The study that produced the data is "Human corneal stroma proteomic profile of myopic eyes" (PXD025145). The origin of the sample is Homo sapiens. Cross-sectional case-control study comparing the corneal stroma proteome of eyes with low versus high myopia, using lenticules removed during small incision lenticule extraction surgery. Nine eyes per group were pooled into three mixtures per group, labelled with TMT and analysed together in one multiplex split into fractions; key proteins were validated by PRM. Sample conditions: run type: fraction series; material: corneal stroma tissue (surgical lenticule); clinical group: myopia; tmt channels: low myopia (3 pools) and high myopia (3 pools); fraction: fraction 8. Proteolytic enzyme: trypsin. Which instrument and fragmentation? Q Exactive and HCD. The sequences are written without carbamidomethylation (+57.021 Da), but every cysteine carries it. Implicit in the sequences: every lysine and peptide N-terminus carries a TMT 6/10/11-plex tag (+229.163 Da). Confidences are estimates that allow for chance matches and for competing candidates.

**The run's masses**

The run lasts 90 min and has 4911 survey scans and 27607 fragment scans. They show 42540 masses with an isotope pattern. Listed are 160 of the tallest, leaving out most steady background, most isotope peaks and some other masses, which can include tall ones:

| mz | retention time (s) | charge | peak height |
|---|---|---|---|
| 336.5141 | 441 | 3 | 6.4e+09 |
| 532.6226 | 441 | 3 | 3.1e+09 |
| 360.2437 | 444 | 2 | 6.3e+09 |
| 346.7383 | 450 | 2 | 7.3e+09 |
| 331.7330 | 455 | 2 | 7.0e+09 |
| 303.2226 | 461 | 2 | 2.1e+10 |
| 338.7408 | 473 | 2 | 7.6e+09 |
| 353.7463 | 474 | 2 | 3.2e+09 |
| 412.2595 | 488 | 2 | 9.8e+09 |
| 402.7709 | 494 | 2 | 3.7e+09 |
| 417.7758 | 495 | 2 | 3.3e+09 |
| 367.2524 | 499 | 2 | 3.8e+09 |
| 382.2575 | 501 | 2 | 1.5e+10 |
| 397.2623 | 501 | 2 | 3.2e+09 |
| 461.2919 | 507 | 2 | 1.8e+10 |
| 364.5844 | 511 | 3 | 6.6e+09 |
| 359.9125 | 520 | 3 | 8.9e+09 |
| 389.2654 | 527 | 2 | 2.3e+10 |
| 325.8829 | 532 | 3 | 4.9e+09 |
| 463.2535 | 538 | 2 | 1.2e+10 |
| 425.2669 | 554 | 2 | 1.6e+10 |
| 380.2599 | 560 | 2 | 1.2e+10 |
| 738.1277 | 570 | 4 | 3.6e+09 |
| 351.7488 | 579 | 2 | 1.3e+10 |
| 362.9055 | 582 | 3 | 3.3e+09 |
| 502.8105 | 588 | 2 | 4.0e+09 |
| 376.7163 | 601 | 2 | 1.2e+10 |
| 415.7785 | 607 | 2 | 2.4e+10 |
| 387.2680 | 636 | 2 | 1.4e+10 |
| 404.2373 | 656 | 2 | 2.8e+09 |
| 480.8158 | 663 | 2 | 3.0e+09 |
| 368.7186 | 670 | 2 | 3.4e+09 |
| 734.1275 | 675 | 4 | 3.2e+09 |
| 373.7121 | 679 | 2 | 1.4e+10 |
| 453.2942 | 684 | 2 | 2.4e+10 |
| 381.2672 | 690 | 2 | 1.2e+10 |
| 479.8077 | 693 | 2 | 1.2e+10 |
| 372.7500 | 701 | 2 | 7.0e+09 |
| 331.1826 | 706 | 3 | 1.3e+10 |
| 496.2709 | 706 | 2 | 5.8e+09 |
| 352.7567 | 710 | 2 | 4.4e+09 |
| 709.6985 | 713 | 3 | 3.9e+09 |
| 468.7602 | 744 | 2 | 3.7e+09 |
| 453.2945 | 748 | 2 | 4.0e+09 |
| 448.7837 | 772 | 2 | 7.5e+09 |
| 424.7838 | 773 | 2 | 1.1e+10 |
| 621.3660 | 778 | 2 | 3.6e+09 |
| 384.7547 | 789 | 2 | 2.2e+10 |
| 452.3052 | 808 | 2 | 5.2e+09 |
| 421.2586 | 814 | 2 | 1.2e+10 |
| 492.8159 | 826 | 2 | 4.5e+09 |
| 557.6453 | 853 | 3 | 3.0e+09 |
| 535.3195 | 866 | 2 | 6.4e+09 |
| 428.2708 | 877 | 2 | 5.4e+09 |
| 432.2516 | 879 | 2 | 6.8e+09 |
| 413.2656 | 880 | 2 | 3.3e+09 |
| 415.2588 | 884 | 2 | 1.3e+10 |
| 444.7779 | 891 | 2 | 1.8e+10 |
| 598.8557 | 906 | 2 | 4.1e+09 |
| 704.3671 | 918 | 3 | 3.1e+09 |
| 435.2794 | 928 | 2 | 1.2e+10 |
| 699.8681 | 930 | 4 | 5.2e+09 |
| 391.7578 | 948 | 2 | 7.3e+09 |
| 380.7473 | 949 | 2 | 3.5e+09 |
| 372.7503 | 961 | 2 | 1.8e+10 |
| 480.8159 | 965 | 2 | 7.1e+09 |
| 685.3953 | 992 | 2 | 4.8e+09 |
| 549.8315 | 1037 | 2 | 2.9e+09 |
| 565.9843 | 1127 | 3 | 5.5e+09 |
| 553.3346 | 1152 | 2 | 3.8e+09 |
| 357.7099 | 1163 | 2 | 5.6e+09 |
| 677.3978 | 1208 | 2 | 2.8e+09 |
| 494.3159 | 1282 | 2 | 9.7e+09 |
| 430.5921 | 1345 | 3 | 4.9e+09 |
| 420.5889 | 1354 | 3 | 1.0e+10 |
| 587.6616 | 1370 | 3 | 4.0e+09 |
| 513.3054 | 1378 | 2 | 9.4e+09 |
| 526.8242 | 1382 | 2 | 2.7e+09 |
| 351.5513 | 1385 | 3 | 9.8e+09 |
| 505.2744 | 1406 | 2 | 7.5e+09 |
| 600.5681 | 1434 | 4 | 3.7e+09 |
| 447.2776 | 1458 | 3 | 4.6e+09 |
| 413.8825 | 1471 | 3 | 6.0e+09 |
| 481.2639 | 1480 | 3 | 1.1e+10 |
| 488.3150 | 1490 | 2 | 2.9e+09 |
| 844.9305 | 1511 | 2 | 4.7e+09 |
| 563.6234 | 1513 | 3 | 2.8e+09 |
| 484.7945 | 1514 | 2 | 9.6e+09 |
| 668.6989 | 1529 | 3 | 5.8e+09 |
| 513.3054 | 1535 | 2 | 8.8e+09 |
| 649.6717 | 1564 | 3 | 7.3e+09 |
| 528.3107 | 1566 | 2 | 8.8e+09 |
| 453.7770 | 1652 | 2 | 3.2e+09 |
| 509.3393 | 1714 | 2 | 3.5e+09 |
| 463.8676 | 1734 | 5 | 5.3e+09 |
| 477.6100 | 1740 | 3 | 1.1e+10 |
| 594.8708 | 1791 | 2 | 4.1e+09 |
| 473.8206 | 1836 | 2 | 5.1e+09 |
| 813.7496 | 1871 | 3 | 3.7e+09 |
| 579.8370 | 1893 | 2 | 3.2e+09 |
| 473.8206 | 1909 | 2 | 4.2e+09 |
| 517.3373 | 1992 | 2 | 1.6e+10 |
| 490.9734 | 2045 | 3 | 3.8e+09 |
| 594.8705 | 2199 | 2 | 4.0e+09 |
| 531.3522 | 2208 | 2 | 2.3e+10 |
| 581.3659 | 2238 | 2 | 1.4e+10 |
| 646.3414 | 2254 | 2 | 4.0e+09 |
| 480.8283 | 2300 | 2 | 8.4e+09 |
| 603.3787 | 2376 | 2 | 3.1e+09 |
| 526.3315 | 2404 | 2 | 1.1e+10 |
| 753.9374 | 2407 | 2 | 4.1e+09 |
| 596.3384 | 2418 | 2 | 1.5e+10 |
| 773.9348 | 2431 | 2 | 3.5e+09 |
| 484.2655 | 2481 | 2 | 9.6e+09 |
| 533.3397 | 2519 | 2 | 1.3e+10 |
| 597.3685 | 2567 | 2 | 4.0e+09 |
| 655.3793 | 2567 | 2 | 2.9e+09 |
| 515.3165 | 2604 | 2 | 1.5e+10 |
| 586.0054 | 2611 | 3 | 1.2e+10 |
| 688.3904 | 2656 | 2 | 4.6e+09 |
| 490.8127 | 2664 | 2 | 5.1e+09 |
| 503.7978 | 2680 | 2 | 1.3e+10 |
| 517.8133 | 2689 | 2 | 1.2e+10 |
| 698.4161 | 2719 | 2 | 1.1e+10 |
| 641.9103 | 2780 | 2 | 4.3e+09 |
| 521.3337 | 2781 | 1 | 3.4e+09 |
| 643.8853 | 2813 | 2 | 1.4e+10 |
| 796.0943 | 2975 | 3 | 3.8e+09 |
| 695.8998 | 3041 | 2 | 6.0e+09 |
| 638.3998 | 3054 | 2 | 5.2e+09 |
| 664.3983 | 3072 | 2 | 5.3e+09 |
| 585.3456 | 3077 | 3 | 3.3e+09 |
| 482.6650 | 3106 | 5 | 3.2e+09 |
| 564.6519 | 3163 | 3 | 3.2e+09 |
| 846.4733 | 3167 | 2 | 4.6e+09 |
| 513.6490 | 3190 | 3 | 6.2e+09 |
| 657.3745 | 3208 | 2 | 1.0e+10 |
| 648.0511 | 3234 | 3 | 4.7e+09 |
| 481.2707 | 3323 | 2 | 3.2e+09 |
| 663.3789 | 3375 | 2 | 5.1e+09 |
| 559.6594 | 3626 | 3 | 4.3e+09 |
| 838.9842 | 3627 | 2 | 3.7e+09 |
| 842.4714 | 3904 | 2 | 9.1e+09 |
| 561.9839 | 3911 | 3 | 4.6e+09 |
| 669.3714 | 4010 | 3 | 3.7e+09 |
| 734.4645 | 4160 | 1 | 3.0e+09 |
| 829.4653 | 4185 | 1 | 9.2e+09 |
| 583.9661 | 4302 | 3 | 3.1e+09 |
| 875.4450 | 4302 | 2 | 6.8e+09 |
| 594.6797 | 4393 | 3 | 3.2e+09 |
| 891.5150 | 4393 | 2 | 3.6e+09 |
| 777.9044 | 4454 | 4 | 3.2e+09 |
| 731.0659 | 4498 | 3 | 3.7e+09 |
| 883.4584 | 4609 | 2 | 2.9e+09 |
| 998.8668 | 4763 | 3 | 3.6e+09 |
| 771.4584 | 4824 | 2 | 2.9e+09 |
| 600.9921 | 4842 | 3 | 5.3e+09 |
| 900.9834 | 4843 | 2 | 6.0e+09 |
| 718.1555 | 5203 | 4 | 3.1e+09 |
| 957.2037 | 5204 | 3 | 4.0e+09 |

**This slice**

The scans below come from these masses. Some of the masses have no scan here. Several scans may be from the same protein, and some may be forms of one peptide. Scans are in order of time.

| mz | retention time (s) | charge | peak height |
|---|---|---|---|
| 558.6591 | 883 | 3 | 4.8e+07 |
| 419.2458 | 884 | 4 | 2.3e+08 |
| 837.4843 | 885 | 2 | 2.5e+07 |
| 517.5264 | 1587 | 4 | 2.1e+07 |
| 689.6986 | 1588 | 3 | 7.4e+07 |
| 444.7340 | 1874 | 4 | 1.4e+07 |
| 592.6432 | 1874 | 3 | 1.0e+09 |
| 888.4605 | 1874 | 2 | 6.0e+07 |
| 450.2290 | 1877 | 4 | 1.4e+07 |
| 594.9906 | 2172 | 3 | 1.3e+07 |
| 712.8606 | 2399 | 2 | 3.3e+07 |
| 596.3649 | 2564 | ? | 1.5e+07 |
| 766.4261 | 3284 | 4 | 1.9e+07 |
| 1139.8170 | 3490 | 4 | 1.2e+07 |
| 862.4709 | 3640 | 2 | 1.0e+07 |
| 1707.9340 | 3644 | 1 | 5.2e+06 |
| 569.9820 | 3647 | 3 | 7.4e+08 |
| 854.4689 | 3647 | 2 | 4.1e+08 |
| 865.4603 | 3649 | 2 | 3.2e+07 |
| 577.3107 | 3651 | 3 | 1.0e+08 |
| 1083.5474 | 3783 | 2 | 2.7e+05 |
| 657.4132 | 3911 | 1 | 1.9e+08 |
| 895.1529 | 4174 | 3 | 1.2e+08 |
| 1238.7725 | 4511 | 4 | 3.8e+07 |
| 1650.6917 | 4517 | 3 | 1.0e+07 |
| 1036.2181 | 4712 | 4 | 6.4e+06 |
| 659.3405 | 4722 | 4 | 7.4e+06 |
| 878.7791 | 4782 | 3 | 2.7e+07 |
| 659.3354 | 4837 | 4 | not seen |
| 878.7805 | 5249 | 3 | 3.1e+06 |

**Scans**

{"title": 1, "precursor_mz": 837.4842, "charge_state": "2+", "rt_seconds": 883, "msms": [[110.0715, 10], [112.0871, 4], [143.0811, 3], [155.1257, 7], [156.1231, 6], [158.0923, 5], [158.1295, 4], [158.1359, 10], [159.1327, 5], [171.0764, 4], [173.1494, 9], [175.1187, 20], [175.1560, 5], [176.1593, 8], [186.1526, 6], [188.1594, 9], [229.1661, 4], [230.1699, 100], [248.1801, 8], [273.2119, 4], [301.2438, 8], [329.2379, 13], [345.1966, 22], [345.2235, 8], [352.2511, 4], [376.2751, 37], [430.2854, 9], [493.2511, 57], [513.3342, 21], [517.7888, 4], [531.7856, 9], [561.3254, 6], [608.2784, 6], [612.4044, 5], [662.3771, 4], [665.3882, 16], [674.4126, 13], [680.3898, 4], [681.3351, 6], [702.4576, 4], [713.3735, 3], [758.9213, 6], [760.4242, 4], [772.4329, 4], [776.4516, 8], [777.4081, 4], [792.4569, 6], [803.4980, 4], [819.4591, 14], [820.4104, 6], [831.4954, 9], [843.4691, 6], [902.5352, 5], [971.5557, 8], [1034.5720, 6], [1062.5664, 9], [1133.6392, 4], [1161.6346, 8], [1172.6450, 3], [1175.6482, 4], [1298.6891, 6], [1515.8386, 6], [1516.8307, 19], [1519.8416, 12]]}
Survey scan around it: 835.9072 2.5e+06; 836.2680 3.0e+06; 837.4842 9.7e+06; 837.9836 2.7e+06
Top hit: DKEACVHK
Chance of being right: 0.99
From: Serotransferrin (TF, P02787)
Annotated peaks: y1 +K = 376.28; y2 +H = 513.33; y3 +V = 612.40; y4 +C = 772.43; y5 +A = 843.47; y7^2 +KE = 665.39; b1 +D = 345.20; b2 +K = 702.46; b3 +E = 831.50; b4 +A = 902.54; b5 +C = 1062.57; b5^2 = 531.79; b6 +V = 1161.63; b7 +H = 1298.69; a3 = 803.50; a5 = 1034.57; a6 = 1133.64; imm. H = 110.07; cleaved tag = 230.17

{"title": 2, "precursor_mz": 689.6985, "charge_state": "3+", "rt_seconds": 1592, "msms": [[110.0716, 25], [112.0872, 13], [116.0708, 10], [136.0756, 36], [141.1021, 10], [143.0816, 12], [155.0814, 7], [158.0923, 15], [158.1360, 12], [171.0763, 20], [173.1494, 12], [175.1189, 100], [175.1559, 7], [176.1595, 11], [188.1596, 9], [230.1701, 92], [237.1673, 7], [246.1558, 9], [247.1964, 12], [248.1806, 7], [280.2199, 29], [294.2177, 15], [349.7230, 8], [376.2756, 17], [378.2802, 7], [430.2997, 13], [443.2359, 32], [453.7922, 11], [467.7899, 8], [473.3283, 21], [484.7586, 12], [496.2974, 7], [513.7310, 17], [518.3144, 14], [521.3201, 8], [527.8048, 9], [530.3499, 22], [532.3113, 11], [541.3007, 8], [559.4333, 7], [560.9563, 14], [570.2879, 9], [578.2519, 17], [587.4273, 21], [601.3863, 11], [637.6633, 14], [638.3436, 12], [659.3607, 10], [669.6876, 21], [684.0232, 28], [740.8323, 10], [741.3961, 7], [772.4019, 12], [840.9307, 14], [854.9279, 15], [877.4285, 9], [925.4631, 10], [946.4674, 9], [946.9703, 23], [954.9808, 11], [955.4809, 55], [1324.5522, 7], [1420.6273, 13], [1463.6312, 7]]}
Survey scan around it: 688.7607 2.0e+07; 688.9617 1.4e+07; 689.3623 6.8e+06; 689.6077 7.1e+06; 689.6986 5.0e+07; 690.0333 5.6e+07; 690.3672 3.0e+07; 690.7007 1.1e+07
Top hit: KPVEEYANCHLAR with a sodium ion in place of a proton (+21.982 Da); the site is not settled
Chance of being right: 0.90
From: Serotransferrin (TF, P02787)
Annotated peaks: y1 +R = 175.12; y2 +A = 246.16; y4 +HL = 496.30; y9^2 = 578.25; y12^2 +PVE = 740.83; b1 +K = 587.43; b1^2 = 294.22; b5^2 = 532.31; b10^2 = 854.93; y1-NH3 = 158.09; y12-NH3 = 1463.63; a1 = 559.43; precursor-NH3^3 = 684.02; imm. H = 110.07; imm. R-NH3 = 112.09; imm. Y = 136.08; cleaved tag = 230.17

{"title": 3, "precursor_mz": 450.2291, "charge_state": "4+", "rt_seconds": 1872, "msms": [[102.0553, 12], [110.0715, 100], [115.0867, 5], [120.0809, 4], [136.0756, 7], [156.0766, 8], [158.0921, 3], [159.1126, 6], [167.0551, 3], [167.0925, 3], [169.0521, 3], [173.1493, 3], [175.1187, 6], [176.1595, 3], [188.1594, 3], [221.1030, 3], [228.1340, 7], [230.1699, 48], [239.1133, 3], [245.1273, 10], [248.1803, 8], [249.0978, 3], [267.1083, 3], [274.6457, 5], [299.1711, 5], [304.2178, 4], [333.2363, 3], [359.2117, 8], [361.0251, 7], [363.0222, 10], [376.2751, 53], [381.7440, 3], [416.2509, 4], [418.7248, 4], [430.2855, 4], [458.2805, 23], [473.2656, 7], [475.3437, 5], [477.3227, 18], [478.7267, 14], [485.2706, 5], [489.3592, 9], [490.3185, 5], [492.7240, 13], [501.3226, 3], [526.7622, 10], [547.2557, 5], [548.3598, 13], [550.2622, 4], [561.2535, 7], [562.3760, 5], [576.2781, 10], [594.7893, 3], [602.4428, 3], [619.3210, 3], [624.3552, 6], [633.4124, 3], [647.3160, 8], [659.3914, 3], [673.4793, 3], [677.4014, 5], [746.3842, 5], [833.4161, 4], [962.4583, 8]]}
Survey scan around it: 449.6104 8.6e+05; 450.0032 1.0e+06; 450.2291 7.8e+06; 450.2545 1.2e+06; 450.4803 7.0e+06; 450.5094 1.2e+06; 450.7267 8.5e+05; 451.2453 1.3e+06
Top hit: unassigned

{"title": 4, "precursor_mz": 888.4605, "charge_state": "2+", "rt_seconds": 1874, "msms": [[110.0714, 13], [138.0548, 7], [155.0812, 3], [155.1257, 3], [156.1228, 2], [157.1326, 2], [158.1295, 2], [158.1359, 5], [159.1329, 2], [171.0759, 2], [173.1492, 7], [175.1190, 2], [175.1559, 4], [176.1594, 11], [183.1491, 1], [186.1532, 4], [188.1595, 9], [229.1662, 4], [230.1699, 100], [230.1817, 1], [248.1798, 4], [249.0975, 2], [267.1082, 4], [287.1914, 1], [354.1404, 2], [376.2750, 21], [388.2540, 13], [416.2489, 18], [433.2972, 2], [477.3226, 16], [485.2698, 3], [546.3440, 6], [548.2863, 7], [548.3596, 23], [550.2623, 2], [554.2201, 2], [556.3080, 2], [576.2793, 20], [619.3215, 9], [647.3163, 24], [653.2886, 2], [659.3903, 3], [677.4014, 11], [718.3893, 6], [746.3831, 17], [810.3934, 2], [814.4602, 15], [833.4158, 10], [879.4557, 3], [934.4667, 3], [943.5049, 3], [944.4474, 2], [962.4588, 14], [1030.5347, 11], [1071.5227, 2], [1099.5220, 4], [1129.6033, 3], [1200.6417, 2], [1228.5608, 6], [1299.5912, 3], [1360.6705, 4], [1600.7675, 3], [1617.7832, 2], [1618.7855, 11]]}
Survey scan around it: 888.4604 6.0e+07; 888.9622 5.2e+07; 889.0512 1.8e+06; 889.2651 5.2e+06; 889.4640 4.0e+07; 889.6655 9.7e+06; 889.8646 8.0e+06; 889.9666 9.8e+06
Top hit: WCAVSEHEATK
Chance of being right: 0.99
From: Serotransferrin (TF, P02787)
Annotated peaks: y1 +K = 376.28; y2 +T = 477.32; y3 +A = 548.36; y4 +E = 677.40; y5 +H = 814.46; y6 +E = 943.50; y7 +S = 1030.53; y8 +V = 1129.60; y9 +A = 1200.64; y10 +C = 1360.67; b1 +W = 416.25; b2 +C = 576.28; b3 +A = 647.32; b4 +V = 746.38; b5 +S = 833.42; b6 +E = 962.46; b7 +H = 1099.52; b7^2 = 550.26; b8 +E = 1228.56; b9 +A = 1299.59; y4-H2O = 659.39; b6-H2O = 944.45; a1 = 388.25; a2 = 548.29; a3 = 619.32; a4 = 718.39; a6 = 934.47; a7 = 1071.52; precursor-H2O^2 = 879.46; int EH-H2O = 249.10; int EH = 267.11; int SEH = 354.14; imm. H = 110.07; cleaved tag = 230.17

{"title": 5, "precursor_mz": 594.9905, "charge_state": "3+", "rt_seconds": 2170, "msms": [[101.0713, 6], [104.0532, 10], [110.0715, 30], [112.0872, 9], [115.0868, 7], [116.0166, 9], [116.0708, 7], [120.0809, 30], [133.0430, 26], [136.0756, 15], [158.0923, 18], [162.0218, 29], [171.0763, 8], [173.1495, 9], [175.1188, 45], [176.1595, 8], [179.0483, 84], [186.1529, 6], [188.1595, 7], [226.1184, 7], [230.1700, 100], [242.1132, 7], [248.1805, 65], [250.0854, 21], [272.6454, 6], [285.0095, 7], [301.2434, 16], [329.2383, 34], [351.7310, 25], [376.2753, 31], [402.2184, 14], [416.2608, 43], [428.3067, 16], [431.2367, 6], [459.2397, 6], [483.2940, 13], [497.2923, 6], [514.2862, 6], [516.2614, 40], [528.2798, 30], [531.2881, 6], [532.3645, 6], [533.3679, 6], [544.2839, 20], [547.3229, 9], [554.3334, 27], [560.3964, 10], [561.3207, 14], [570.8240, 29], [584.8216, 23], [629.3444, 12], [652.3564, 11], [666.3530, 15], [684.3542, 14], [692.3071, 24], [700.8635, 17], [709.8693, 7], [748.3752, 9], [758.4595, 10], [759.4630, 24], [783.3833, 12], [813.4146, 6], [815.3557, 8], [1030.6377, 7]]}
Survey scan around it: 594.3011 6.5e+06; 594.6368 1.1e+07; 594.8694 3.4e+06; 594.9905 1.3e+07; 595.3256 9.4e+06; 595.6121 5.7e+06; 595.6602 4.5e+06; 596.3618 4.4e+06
Top hit: KDSGFQMN[+0.9840]QLR
Chance of being right: 0.98
From: Serotransferrin (TF, P02787)
Annotated peaks: y1 +R = 175.12; y3 +QL = 416.26; y4 +N[+0.9840] = 531.29; b2^2 +KD = 351.73; b5^2 +SGF = 497.29; b6^2 +Q = 561.32; b8^2 +MN[+0.9840] = 684.35; y1-NH3 = 158.09; imm. Q = 101.07; imm. M = 104.05; imm. R-NH3 = 112.09; imm. F = 120.08; cleaved tag = 230.17

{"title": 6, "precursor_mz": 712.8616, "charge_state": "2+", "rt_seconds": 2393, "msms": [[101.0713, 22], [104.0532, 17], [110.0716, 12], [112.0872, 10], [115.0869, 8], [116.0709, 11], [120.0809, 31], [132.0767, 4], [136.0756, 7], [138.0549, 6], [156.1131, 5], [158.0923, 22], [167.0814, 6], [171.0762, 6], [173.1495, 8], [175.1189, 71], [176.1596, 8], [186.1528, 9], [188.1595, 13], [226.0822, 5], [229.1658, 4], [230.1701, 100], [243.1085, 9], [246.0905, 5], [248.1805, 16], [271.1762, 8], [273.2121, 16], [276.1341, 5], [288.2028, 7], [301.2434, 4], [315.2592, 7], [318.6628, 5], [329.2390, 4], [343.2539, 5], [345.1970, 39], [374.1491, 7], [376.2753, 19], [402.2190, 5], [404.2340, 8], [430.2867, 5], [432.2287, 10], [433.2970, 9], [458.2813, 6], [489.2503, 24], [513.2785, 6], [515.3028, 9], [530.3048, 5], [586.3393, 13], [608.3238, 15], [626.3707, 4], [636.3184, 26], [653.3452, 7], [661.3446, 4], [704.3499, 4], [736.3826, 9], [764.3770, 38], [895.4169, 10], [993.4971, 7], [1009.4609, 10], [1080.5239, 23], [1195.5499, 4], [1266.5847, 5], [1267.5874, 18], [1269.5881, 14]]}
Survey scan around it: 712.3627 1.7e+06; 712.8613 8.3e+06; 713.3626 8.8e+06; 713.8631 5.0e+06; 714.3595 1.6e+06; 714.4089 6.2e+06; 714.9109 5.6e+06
Top hit: DSGFQMNQLR
Chance of being right: 0.99
From: Serotransferrin (TF, P02787)
Annotated peaks: y1 +R = 175.12; y2 +L = 288.20; y4 +NQ = 530.30; y5 +M = 661.34; y8 +GFQ = 993.50; y9 +S = 1080.52; b1 +D = 345.20; b2 +S = 432.23; b3 +G = 489.25; b4 +F = 636.32; b5 +Q = 764.38; b6 +M = 895.42; b7 +N = 1009.46; y1-NH3 = 158.09; y2-NH3 = 271.18; y4-NH3 = 513.28; a2 = 404.23; a4 = 608.32; a5 = 736.38; precursor-NH3^2 = 704.35; int NQ = 243.11; int MN = 246.09; int FQ = 276.13; int QMN = 374.15; imm. Q = 101.07; imm. M = 104.05; imm. R-NH3 = 112.09; imm. F = 120.08; cleaved tag = 230.17

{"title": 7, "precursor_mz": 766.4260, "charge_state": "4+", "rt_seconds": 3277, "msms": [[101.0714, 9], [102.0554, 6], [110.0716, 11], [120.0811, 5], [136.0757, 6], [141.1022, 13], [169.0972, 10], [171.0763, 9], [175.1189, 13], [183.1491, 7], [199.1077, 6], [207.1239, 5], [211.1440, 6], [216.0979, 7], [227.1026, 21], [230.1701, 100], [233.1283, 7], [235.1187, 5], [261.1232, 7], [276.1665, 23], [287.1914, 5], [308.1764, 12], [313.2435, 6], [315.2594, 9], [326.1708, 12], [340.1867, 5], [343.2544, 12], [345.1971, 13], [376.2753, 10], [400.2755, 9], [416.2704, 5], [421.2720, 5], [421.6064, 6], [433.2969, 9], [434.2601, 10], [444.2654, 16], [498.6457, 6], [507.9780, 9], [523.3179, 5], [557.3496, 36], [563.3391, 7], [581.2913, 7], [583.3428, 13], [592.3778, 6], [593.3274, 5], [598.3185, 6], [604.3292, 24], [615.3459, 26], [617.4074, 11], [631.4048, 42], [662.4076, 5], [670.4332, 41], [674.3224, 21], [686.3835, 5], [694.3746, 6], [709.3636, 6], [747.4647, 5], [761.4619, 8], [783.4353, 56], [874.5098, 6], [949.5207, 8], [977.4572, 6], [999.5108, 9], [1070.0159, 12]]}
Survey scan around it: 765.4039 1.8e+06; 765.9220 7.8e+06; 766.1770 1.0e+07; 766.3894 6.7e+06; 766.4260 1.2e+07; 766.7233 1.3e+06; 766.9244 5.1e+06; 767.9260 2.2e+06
Top hit: DVLLPHKPYPEVSQSEPAPLETR as its M+2 isotope
Chance of being right: 0.99
From: Target of Nesh-SH3 (ABI3BP, Q7Z7G0)
Annotated peaks: y1 +R = 175.12; y2 +T = 276.17; y5 +PLE = 615.35; y5^2 = 308.18; y6 +A = 686.38; y7 +P = 783.44; y9 +SE = 999.51; b1 +D = 345.20; b2 +V = 444.27; b3 +L = 557.35; b4 +L = 670.43; b7^2 +PHK = 631.40; b7^3 = 421.27; b9^2 +PY = 761.46; b9^3 = 507.98; b11^2 +PE = 874.51; b11^3 = 583.34; y5-NH3 = 598.32; a2 = 416.27; int PA-CO = 141.10; int PA = 169.10; int LP-CO = 183.15; int PE-CO = 199.11; int PH-CO = 207.12; int LP = 211.14; int SQ = 216.10; int PE = 227.10; int PY-CO = 233.13; int PH = 235.12; int PY = 261.12; int PEV = 326.17; int PLE = 340.19; int PHK = 592.38; imm. Q = 101.07; imm. E = 102.06; imm. H = 110.07; imm. Y = 136.08; cleaved tag = 230.17; b7^3 iso1 = 421.61

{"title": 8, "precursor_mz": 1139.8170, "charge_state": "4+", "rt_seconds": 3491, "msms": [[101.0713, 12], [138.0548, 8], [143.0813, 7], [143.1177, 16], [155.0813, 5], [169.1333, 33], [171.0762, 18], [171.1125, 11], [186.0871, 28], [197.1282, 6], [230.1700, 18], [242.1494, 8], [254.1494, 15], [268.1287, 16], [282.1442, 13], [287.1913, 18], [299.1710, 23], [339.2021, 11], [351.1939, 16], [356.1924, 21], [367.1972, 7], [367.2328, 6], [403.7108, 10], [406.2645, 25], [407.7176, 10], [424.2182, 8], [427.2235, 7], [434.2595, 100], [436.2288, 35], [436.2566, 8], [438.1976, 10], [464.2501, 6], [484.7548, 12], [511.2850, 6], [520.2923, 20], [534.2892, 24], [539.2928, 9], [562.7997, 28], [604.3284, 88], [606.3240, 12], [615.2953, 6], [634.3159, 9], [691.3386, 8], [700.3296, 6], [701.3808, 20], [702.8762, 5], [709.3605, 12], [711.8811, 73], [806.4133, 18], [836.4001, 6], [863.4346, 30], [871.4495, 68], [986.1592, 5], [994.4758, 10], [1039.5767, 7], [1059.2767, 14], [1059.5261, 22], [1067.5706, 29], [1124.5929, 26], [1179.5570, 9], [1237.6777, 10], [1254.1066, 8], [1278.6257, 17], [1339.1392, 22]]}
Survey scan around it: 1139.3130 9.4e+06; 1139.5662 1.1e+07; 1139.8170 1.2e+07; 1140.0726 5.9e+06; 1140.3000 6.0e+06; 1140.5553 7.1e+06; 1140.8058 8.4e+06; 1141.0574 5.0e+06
Top hit: no peptide assigned

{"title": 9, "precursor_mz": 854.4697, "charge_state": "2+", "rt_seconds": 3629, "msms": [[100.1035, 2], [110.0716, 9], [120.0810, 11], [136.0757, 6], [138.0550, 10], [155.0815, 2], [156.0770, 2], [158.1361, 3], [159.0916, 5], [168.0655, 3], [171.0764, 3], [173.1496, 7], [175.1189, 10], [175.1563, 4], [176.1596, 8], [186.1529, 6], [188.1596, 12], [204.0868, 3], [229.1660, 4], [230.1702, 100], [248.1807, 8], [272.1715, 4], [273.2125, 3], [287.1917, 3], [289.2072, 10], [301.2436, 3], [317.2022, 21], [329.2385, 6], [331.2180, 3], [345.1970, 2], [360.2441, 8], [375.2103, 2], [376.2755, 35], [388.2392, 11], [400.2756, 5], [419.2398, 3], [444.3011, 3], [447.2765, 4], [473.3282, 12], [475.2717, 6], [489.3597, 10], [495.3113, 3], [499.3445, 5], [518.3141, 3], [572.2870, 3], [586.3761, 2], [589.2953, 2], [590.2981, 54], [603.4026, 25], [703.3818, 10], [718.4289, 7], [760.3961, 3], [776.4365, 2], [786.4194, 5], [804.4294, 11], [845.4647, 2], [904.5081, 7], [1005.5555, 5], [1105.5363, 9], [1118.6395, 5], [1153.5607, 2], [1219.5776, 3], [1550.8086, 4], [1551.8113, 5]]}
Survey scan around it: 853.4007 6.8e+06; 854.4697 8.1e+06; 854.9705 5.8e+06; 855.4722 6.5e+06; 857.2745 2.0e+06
Top hit: SASDLTWDNLK
Chance of being right: 0.99
From: Serotransferrin (TF, P02787)
Annotated peaks: y1 +K = 376.28; y2 +L = 489.36; y3 +N = 603.40; y4 +D = 718.43; y5 +W = 904.51; y6 +T = 1005.56; y7 +L = 1118.64; b1 +S = 317.20; b2 +A = 388.24; b3 +S = 475.27; b4 +D = 590.30; b5 +L = 703.38; b6 +T = 804.43; b8 +WD = 1105.54; b9 +N = 1219.58; y3-NH3 = 586.38; b4-H2O = 572.29; b6-H2O = 786.42; a1 = 289.21; a2 = 360.24; a3 = 447.28; a6 = 776.44; precursor-H2O^2 = 845.46; imm. W = 159.09; cleaved tag = 230.17

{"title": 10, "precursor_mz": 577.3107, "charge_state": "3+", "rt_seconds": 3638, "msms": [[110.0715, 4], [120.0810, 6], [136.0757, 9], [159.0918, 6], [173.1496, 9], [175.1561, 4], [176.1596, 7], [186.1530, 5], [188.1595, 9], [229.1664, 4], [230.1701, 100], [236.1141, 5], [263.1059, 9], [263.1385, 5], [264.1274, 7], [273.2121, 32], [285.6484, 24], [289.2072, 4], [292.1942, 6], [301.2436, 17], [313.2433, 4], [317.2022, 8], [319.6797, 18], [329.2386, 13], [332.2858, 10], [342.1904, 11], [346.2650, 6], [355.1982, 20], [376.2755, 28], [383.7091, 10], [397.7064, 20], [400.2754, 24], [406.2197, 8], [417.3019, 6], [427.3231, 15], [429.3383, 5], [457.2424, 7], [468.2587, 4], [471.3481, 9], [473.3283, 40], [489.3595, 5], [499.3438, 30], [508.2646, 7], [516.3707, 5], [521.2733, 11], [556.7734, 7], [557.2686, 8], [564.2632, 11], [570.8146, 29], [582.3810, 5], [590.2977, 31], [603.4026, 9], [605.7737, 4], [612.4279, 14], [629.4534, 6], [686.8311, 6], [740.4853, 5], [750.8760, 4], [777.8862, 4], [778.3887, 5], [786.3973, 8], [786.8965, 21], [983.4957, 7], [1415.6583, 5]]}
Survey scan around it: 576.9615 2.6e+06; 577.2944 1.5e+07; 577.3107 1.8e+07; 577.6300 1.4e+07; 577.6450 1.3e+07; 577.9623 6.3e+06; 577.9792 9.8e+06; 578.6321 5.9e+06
Against scan 9, this peptide measures about 21.99 Da heavier. The peaks in common include that scan's b1, b4, y1, y2 and y3.
Top hit: SASDLTWDNLK with a sodium ion in place of a proton (+21.982 Da) (unlocalised)
Chance of being right: 0.90
From: Serotransferrin (TF, P02787)
Annotated peaks: y1 +K = 376.28; y2 +L = 489.36; y3 +N = 603.40; y7^2 = 570.81; b1 +S = 317.20; b4 +ASD = 590.30; y2-H2O = 471.35; a1 = 289.21; imm. W = 159.09; cleaved tag = 230.17

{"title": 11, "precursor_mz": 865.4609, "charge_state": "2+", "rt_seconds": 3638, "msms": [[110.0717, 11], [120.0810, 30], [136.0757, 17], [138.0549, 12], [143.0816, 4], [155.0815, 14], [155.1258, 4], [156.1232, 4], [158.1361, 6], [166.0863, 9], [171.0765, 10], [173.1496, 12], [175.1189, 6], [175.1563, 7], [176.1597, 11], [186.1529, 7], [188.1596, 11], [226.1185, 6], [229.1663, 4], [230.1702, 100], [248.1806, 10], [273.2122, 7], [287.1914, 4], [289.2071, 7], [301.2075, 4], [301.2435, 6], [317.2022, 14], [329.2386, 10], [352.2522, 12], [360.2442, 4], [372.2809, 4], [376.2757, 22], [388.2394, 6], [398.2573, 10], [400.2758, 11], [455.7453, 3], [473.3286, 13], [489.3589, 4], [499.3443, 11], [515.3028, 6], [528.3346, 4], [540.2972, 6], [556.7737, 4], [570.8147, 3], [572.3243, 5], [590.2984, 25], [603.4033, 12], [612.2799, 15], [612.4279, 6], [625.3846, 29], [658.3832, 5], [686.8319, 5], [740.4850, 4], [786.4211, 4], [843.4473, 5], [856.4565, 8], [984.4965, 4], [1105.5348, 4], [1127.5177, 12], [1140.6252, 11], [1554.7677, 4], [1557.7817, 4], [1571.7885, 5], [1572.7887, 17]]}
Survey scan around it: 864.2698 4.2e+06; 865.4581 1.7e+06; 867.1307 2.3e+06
Same neutral mass as scan 10, in a different charge state and at about the same time. The peaks in common include that scan's b1, b4, y1, y2, y3 and y7^2.
Top hit: SASDLTWDNLK + a sodium ion in place of a proton (+21.982 Da) (site open)
Chance of being right: 0.90
From: Serotransferrin (TF, P02787)
Annotated peaks: y1 +K = 376.28; y2 +L = 489.36; y3 +N = 603.40; y7 = 1140.63; y7^2 = 570.81; b1 +S = 317.20; b2 +A = 388.24; b4 +SD = 590.30; b8 = 1127.52; b6-H2O = 786.42; a1 = 289.21; a2 = 360.24; precursor-H2O^2 = 856.46; cleaved tag = 230.17

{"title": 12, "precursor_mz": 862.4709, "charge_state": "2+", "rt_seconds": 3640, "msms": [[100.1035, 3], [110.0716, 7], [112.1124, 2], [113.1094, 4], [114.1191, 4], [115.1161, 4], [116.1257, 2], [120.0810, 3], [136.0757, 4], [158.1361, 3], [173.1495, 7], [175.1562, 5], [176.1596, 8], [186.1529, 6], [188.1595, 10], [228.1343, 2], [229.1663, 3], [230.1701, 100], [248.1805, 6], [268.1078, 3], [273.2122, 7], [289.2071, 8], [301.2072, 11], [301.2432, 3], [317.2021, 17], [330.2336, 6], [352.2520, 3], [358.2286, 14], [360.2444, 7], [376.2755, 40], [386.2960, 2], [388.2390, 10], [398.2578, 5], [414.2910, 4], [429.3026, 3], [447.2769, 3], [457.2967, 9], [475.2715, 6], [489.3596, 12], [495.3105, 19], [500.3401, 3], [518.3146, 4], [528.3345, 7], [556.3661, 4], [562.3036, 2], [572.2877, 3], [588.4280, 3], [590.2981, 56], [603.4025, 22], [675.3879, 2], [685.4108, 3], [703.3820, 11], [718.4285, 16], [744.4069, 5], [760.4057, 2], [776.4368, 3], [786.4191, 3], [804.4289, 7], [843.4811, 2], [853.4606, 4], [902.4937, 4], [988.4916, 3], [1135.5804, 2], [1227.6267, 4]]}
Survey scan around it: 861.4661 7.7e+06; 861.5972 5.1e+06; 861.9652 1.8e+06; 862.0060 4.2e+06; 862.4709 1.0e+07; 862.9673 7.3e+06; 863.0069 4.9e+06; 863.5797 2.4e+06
Relative to scan 9, this peptide measures about 16.00 Da heavier. The peaks in common include that scan's b3, b4, b5, b6, y1, y2, y3 and y4.
Top hit: SASDLTW[+15.9949]DNLK
Chance of being right: 0.90
From: Serotransferrin (TF, P02787)
Annotated peaks: y1 +K = 376.28; y2 +L = 489.36; y3 +N = 603.40; y4 +D = 718.43; b1 +S = 317.20; b2 +A = 388.24; b3 +S = 475.27; b4 +D = 590.30; b5 +L = 703.38; b6 +T = 804.43; y5-H2O = 902.49; b4-H2O = 572.29; b6-H2O = 786.42; b7-H2O = 988.49; a1 = 289.21; a2 = 360.24; a3 = 447.28; a4 = 562.30; a5 = 675.39; a6 = 776.44; precursor-H2O^2 = 853.46; int NL = 228.13; cleaved tag = 230.17

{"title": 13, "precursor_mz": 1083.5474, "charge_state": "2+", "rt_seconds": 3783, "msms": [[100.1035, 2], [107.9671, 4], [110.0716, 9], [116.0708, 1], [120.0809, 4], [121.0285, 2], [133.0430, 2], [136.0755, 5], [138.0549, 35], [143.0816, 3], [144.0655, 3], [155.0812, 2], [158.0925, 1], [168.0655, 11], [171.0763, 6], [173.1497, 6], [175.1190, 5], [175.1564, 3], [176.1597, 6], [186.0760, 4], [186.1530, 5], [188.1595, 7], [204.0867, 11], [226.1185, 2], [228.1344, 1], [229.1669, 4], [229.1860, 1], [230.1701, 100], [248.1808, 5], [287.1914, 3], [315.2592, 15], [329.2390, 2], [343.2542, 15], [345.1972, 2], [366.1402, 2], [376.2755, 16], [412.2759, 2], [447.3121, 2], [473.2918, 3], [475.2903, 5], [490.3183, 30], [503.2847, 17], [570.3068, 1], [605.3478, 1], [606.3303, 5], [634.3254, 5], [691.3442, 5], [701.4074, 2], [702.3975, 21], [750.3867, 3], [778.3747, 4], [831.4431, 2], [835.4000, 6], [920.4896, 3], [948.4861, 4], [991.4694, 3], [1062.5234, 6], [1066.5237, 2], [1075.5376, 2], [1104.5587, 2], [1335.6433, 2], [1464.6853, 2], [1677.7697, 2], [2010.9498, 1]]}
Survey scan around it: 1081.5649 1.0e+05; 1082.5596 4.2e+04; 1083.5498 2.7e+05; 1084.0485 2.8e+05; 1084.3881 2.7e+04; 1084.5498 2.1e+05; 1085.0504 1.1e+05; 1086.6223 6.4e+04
Top hit: LCMGSGLNLCEPN[+0.9840]NK
Chance of being right: 0.90
From: Serotransferrin (TF, P02787)
Annotated peaks: y1 +K = 376.28; y2 +N = 490.32; y3 +N[+0.9840] = 605.35; y4 +P = 702.40; y5 +E = 831.44; y6 +C = 991.47; y7 +L = 1104.56; b1 +L = 343.25; b2 +C = 503.28; b3 +M = 634.33; b4 +G = 691.34; b5 +S = 778.37; b6 +G = 835.40; b7 +L = 948.49; b8 +N = 1062.52; b10 +LC = 1335.64; b11 +E = 1464.69; y2-NH3 = 473.29; a1 = 315.26; a2 = 475.29; a3 = 606.33; a5 = 750.39; a7 = 920.49; imm. C(cam) = 133.04; cleaved tag = 230.17

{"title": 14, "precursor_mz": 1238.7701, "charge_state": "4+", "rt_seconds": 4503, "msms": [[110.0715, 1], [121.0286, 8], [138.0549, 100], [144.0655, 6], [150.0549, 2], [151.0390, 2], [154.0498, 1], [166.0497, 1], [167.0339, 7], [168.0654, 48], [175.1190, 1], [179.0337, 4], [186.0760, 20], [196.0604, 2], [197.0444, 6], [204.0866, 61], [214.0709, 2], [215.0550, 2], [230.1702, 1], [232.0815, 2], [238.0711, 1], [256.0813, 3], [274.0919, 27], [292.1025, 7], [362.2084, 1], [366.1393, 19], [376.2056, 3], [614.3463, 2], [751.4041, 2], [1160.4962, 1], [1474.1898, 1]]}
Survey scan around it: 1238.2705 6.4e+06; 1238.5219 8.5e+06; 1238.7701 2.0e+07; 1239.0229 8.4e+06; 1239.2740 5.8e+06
Top hit: not identified

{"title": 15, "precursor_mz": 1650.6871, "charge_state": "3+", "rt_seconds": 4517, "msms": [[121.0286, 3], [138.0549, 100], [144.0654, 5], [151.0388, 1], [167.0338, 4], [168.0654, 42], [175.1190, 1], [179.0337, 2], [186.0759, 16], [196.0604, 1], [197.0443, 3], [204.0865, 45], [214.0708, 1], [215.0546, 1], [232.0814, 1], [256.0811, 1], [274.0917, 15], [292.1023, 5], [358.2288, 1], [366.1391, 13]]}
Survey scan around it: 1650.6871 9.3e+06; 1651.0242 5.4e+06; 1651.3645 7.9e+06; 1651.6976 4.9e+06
Top hit: none found

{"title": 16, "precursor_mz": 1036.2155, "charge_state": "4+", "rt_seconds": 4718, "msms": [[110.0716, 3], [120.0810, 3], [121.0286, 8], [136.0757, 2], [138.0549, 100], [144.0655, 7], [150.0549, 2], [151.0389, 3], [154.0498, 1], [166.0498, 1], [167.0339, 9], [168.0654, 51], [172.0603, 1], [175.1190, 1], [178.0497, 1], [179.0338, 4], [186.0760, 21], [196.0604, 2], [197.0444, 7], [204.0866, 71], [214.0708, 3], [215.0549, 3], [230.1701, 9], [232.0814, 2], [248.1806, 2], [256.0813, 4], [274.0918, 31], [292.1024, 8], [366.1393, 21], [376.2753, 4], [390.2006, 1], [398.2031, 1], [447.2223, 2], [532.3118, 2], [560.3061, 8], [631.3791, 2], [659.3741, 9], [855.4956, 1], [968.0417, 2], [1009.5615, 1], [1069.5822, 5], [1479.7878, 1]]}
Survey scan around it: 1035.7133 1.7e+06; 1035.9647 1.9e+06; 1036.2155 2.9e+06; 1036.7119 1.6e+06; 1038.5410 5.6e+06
Top hit: CGLVPVLAENYN[+2204.7724]K as its M+2 isotope
Chance of being right: 0.90
From: Serotransferrin (TF, P02787)
Annotated peaks: y1 +K = 376.28; b1 +C = 390.20; b2 +G = 447.22; b3 +L = 560.31; b4 +V = 659.37; b6 +PV = 855.50; a3 = 532.31; a4 = 631.38; HexNAc fragment = 138.05; HexNAc fragment = 144.07; HexNAc-2H2O = 168.07; HexNAc-H2O = 186.08; HexNAc = 204.09; NeuAc-H2O = 274.09; NeuAc = 292.10; HexHexNAc = 366.14; Y0^2 = 968.04; Y1^2 = 1069.58; imm. Y = 136.08; cleaved tag = 230.17

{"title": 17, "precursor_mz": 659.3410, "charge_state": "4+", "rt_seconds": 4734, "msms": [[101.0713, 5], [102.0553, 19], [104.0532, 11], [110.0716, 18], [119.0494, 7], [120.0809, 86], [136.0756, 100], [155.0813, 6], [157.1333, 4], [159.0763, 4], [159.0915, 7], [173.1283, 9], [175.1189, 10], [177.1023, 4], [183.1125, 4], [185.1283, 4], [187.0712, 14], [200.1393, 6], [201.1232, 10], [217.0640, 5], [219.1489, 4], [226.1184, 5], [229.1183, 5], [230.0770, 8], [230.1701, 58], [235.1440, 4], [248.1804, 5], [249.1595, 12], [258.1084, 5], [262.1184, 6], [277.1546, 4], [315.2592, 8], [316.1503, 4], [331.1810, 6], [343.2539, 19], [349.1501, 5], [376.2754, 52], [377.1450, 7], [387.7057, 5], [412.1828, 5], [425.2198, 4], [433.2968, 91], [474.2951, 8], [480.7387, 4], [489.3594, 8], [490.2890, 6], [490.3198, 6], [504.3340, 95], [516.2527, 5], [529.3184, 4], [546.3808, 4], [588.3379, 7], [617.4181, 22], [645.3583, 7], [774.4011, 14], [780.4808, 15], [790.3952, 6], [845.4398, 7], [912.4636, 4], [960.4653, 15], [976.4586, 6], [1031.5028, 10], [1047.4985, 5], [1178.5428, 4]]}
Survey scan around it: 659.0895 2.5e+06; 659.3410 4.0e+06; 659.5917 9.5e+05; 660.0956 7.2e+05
Top hit: IMNGEADAM[+15.9949]SLDGGFVYIAGK as its M+1 isotope
Chance of being right: 0.99
From: Serotransferrin (TF, P02787)
Annotated peaks: y1 +K = 376.28; y2 +G = 433.30; y3 +A = 504.33; y4 +I = 617.42; y5 +Y = 780.48; b1 +I = 343.25; b2 +M = 474.30; b3 +N = 588.34; b4 +G = 645.36; b5 +E = 774.40; b6 +A = 845.44; b7 +D = 960.47; b8 +A = 1031.50; b9 +M[+15.9949] = 1178.54; a1 = 315.26; int IA-CO = 157.13; int GE-CO = 159.08; int SL-CO = 173.13; int SL-H2O = 183.11; int IA = 185.13; int GE = 187.07; int SL = 201.12; int LD = 229.12; int DGG = 230.08; int YI-CO = 249.16; int GEA = 258.11; int GGF = 262.12; int YI = 277.15; int SLD = 316.15; int DGGF = 377.15; imm. E = 102.06; imm. M = 104.05; imm. F = 120.08; imm. Y = 136.08; cleaved tag = 230.17

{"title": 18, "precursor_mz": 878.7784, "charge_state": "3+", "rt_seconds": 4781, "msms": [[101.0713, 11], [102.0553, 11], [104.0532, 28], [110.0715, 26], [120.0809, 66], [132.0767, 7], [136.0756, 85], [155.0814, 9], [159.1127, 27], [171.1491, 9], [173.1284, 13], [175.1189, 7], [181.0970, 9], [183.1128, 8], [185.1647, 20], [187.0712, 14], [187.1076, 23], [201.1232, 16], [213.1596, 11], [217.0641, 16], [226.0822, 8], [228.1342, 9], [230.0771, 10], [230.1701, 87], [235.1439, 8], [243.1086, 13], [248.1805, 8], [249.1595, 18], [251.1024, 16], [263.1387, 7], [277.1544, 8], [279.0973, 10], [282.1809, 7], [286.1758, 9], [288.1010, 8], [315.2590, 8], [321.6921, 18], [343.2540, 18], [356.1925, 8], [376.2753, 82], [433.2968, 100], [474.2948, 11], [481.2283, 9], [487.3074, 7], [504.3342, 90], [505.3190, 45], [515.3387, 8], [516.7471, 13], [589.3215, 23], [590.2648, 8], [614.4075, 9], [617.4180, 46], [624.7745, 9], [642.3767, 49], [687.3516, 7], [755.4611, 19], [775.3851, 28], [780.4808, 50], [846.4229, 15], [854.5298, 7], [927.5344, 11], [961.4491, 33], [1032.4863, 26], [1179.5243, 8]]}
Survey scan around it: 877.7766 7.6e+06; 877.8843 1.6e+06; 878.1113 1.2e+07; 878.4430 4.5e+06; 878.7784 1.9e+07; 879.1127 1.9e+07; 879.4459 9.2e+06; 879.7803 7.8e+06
Top hit: IMN[+0.9840]GEADAM[+15.9949]SLDGGFVYIAGK
Chance of being right: 0.99
From: Serotransferrin (TF, P02787)
Annotated peaks: y1 +K = 376.28; y2 +G = 433.30; y3 +A = 504.33; y4 +I = 617.42; y5 +Y = 780.48; b1 +I = 343.25; b2 +M = 474.29; b3 +N[+0.9840] = 589.32; b5 +GE = 775.39; b6 +A = 846.42; b7 +D = 961.45; b8 +A = 1032.49; b9 +M[+15.9949] = 1179.52; y3-NH3 = 487.31; a1 = 315.26; int SL-CO = 173.13; int SL-H2O = 183.11; int GE = 187.07; int SL = 201.12; int DGG = 230.08; int VY-CO = 235.14; int YI-CO = 249.16; int VY = 263.14; int YI = 277.15; imm. E = 102.06; imm. M = 104.05; imm. F = 120.08; imm. Y = 136.08; cleaved tag = 230.17

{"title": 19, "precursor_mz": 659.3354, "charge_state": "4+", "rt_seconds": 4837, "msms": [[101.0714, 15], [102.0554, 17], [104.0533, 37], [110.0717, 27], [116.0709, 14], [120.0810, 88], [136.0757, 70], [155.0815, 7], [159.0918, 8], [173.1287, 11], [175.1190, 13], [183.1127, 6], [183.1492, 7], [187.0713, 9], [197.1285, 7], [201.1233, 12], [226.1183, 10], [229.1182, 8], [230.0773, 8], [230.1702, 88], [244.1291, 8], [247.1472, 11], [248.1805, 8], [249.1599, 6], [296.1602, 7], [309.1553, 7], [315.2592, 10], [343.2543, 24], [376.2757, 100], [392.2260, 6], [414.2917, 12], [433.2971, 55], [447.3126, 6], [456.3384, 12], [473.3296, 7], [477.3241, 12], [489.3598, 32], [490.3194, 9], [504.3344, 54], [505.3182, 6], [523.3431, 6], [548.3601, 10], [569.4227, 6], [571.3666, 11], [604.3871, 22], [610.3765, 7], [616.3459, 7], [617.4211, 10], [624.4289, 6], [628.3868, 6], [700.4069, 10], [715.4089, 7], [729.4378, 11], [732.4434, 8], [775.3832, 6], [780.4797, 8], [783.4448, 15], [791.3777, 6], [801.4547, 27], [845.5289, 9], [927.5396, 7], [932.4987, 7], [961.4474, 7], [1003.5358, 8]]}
Same neutral mass as scan 18, at another charge. Shared peaks include scan 18's b1, b5, b7, y1, y2, y3, y4 and y5.
Top hit: IMN[+0.9840]GEADAM[+15.9949]SLDGGFVYIAGK
Chance of being right: 0.80
Other contenders: IM[+15.9949]N[+0.9840]GEADAMSLDGGFVYIAGK, 0.05; something unlisted, 0.15
From: Serotransferrin (TF, P02787)
Annotated peaks for the leading candidate: y1 +K = 376.28; y2 +G = 433.30; y3 +A = 504.33; y4 +I = 617.42; y5 +Y = 780.48; b1 +I = 343.25; b5 = 775.38; b7 +AD = 961.45; a1 = 315.26; int SL-CO = 173.13; int SL-H2O = 183.11; int GE = 187.07; int SL = 201.12; int LD = 229.12; int DGG = 230.08; imm. E = 102.06; imm. M = 104.05; imm. F = 120.08; imm. Y = 136.08; cleaved tag = 230.17

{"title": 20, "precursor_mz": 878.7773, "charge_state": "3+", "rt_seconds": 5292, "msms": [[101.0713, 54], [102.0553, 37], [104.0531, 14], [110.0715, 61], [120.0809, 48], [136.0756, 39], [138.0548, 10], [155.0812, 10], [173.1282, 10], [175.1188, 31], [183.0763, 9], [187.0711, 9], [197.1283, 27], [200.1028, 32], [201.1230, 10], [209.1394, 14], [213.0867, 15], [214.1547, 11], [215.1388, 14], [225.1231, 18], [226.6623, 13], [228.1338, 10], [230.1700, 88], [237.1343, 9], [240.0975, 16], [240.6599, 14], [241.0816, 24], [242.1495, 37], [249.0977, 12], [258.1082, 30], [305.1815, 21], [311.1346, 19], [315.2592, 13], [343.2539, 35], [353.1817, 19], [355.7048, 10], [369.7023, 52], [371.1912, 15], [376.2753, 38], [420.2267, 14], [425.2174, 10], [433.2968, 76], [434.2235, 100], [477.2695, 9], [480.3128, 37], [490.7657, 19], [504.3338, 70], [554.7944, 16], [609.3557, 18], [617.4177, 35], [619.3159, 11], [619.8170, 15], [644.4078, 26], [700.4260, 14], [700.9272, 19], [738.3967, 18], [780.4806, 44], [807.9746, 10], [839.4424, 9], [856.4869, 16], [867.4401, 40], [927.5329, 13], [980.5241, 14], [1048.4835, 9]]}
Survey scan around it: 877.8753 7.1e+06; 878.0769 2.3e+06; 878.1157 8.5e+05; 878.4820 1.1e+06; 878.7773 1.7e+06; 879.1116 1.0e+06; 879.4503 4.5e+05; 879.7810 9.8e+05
The same precursor as scan 18, but 9 min later. A modification may sit on another residue here, which would move the fragments between the two sites. Recurring here: scan 18's b1, y1, y2, y3, y4 and y5.
Top hit: IM[+15.9949]N[+0.9840]GEADAMSLDGGFVYIAGK
Chance of being right: 0.70
Other contenders: IMN[+0.9840]GEADAM[+15.9949]SLDGGFVYIAGK, 0.10; something unlisted, 0.20
From: Serotransferrin (TF, P02787), if the peptide is right
Annotated peaks for the leading candidate: y1 +K = 376.28; y2 +G = 433.30; y3 +A = 504.33; y4 +I = 617.42; y5 +Y = 780.48; b1 +I = 343.25; b8 = 1048.48; a1 = 315.26; int GEA-H2O = 240.10; int IAG = 242.15; int GEA = 258.11; imm. E = 102.06; imm. M = 104.05; imm. F = 120.08; imm. Y = 136.08; cleaved tag = 230.17

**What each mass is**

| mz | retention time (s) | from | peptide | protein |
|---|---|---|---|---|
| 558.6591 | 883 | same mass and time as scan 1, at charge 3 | DKEACVHK | TF |
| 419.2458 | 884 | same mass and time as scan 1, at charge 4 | DKEACVHK | TF |
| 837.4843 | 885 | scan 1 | DKEACVHK | TF |
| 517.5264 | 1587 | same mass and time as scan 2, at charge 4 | KPVEEYANCHLAR, carrying a sodium ion in place of a proton (+21.982 Da) at an undetermined site | TF |
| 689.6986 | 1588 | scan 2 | KPVEEYANCHLAR, carrying a sodium ion in place of a proton (+21.982 Da) at an undetermined site | TF |
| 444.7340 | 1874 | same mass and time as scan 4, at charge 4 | WCAVSEHEATK | TF |
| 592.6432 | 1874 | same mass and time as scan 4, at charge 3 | WCAVSEHEATK | TF |
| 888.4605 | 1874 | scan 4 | WCAVSEHEATK | TF |
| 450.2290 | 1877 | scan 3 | not assigned | - |
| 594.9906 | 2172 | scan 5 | KDSGFQMN[+0.9840]QLR | TF |
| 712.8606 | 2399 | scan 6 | DSGFQMNQLR | TF |
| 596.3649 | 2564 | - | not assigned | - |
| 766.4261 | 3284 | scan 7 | DVLLPHKPYPEVSQSEPAPLETR as its M+2 isotope | ABI3BP |
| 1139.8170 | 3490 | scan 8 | not assigned | - |
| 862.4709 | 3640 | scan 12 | SASDLTW[+15.9949]DNLK | TF |
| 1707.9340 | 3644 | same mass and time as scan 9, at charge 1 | SASDLTWDNLK | TF |
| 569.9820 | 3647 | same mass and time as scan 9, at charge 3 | SASDLTWDNLK | TF |
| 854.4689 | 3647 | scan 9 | SASDLTWDNLK | TF |
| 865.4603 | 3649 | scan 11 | SASDLTWDNLK with a sodium ion in place of a proton (+21.982 Da) (unlocalised) | TF |
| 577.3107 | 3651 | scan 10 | SASDLTWDNLK with a sodium ion in place of a proton (+21.982 Da); the site is not settled | TF |
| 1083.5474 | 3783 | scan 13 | LCMGSGLNLCEPN[+0.9840]NK | TF |
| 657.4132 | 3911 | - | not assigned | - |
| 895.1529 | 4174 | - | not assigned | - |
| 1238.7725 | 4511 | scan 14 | not assigned | - |
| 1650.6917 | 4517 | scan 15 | not assigned | - |
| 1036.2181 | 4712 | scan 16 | CGLVPVLAENYN[+2204.7724]K as its M+2 isotope | TF |
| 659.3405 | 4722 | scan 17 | IMNGEADAM[+15.9949]SLDGGFVYIAGK as its M+1 isotope | TF |
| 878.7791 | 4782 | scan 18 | IMN[+0.9840]GEADAM[+15.9949]SLDGGFVYIAGK | TF |
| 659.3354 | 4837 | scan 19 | IMN[+0.9840]GEADAM[+15.9949]SLDGGFVYIAGK (site uncertain) | TF |
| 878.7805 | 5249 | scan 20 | IM[+15.9949]N[+0.9840]GEADAMSLDGGFVYIAGK (uncertain) | TF, if the peptide is right |

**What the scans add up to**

- Scans 1, 2, 4, 5, 6, 9, 10, 11, 12, 13, 16, 17, 18 and 19: 9 peptides of Serotransferrin (TF, P02787). These scans cover residues 27-37, 122-132, 400-433, 454-464, 516-530, 588-600 and 611-618 of its 698 residues. Scan 20 may belong here too.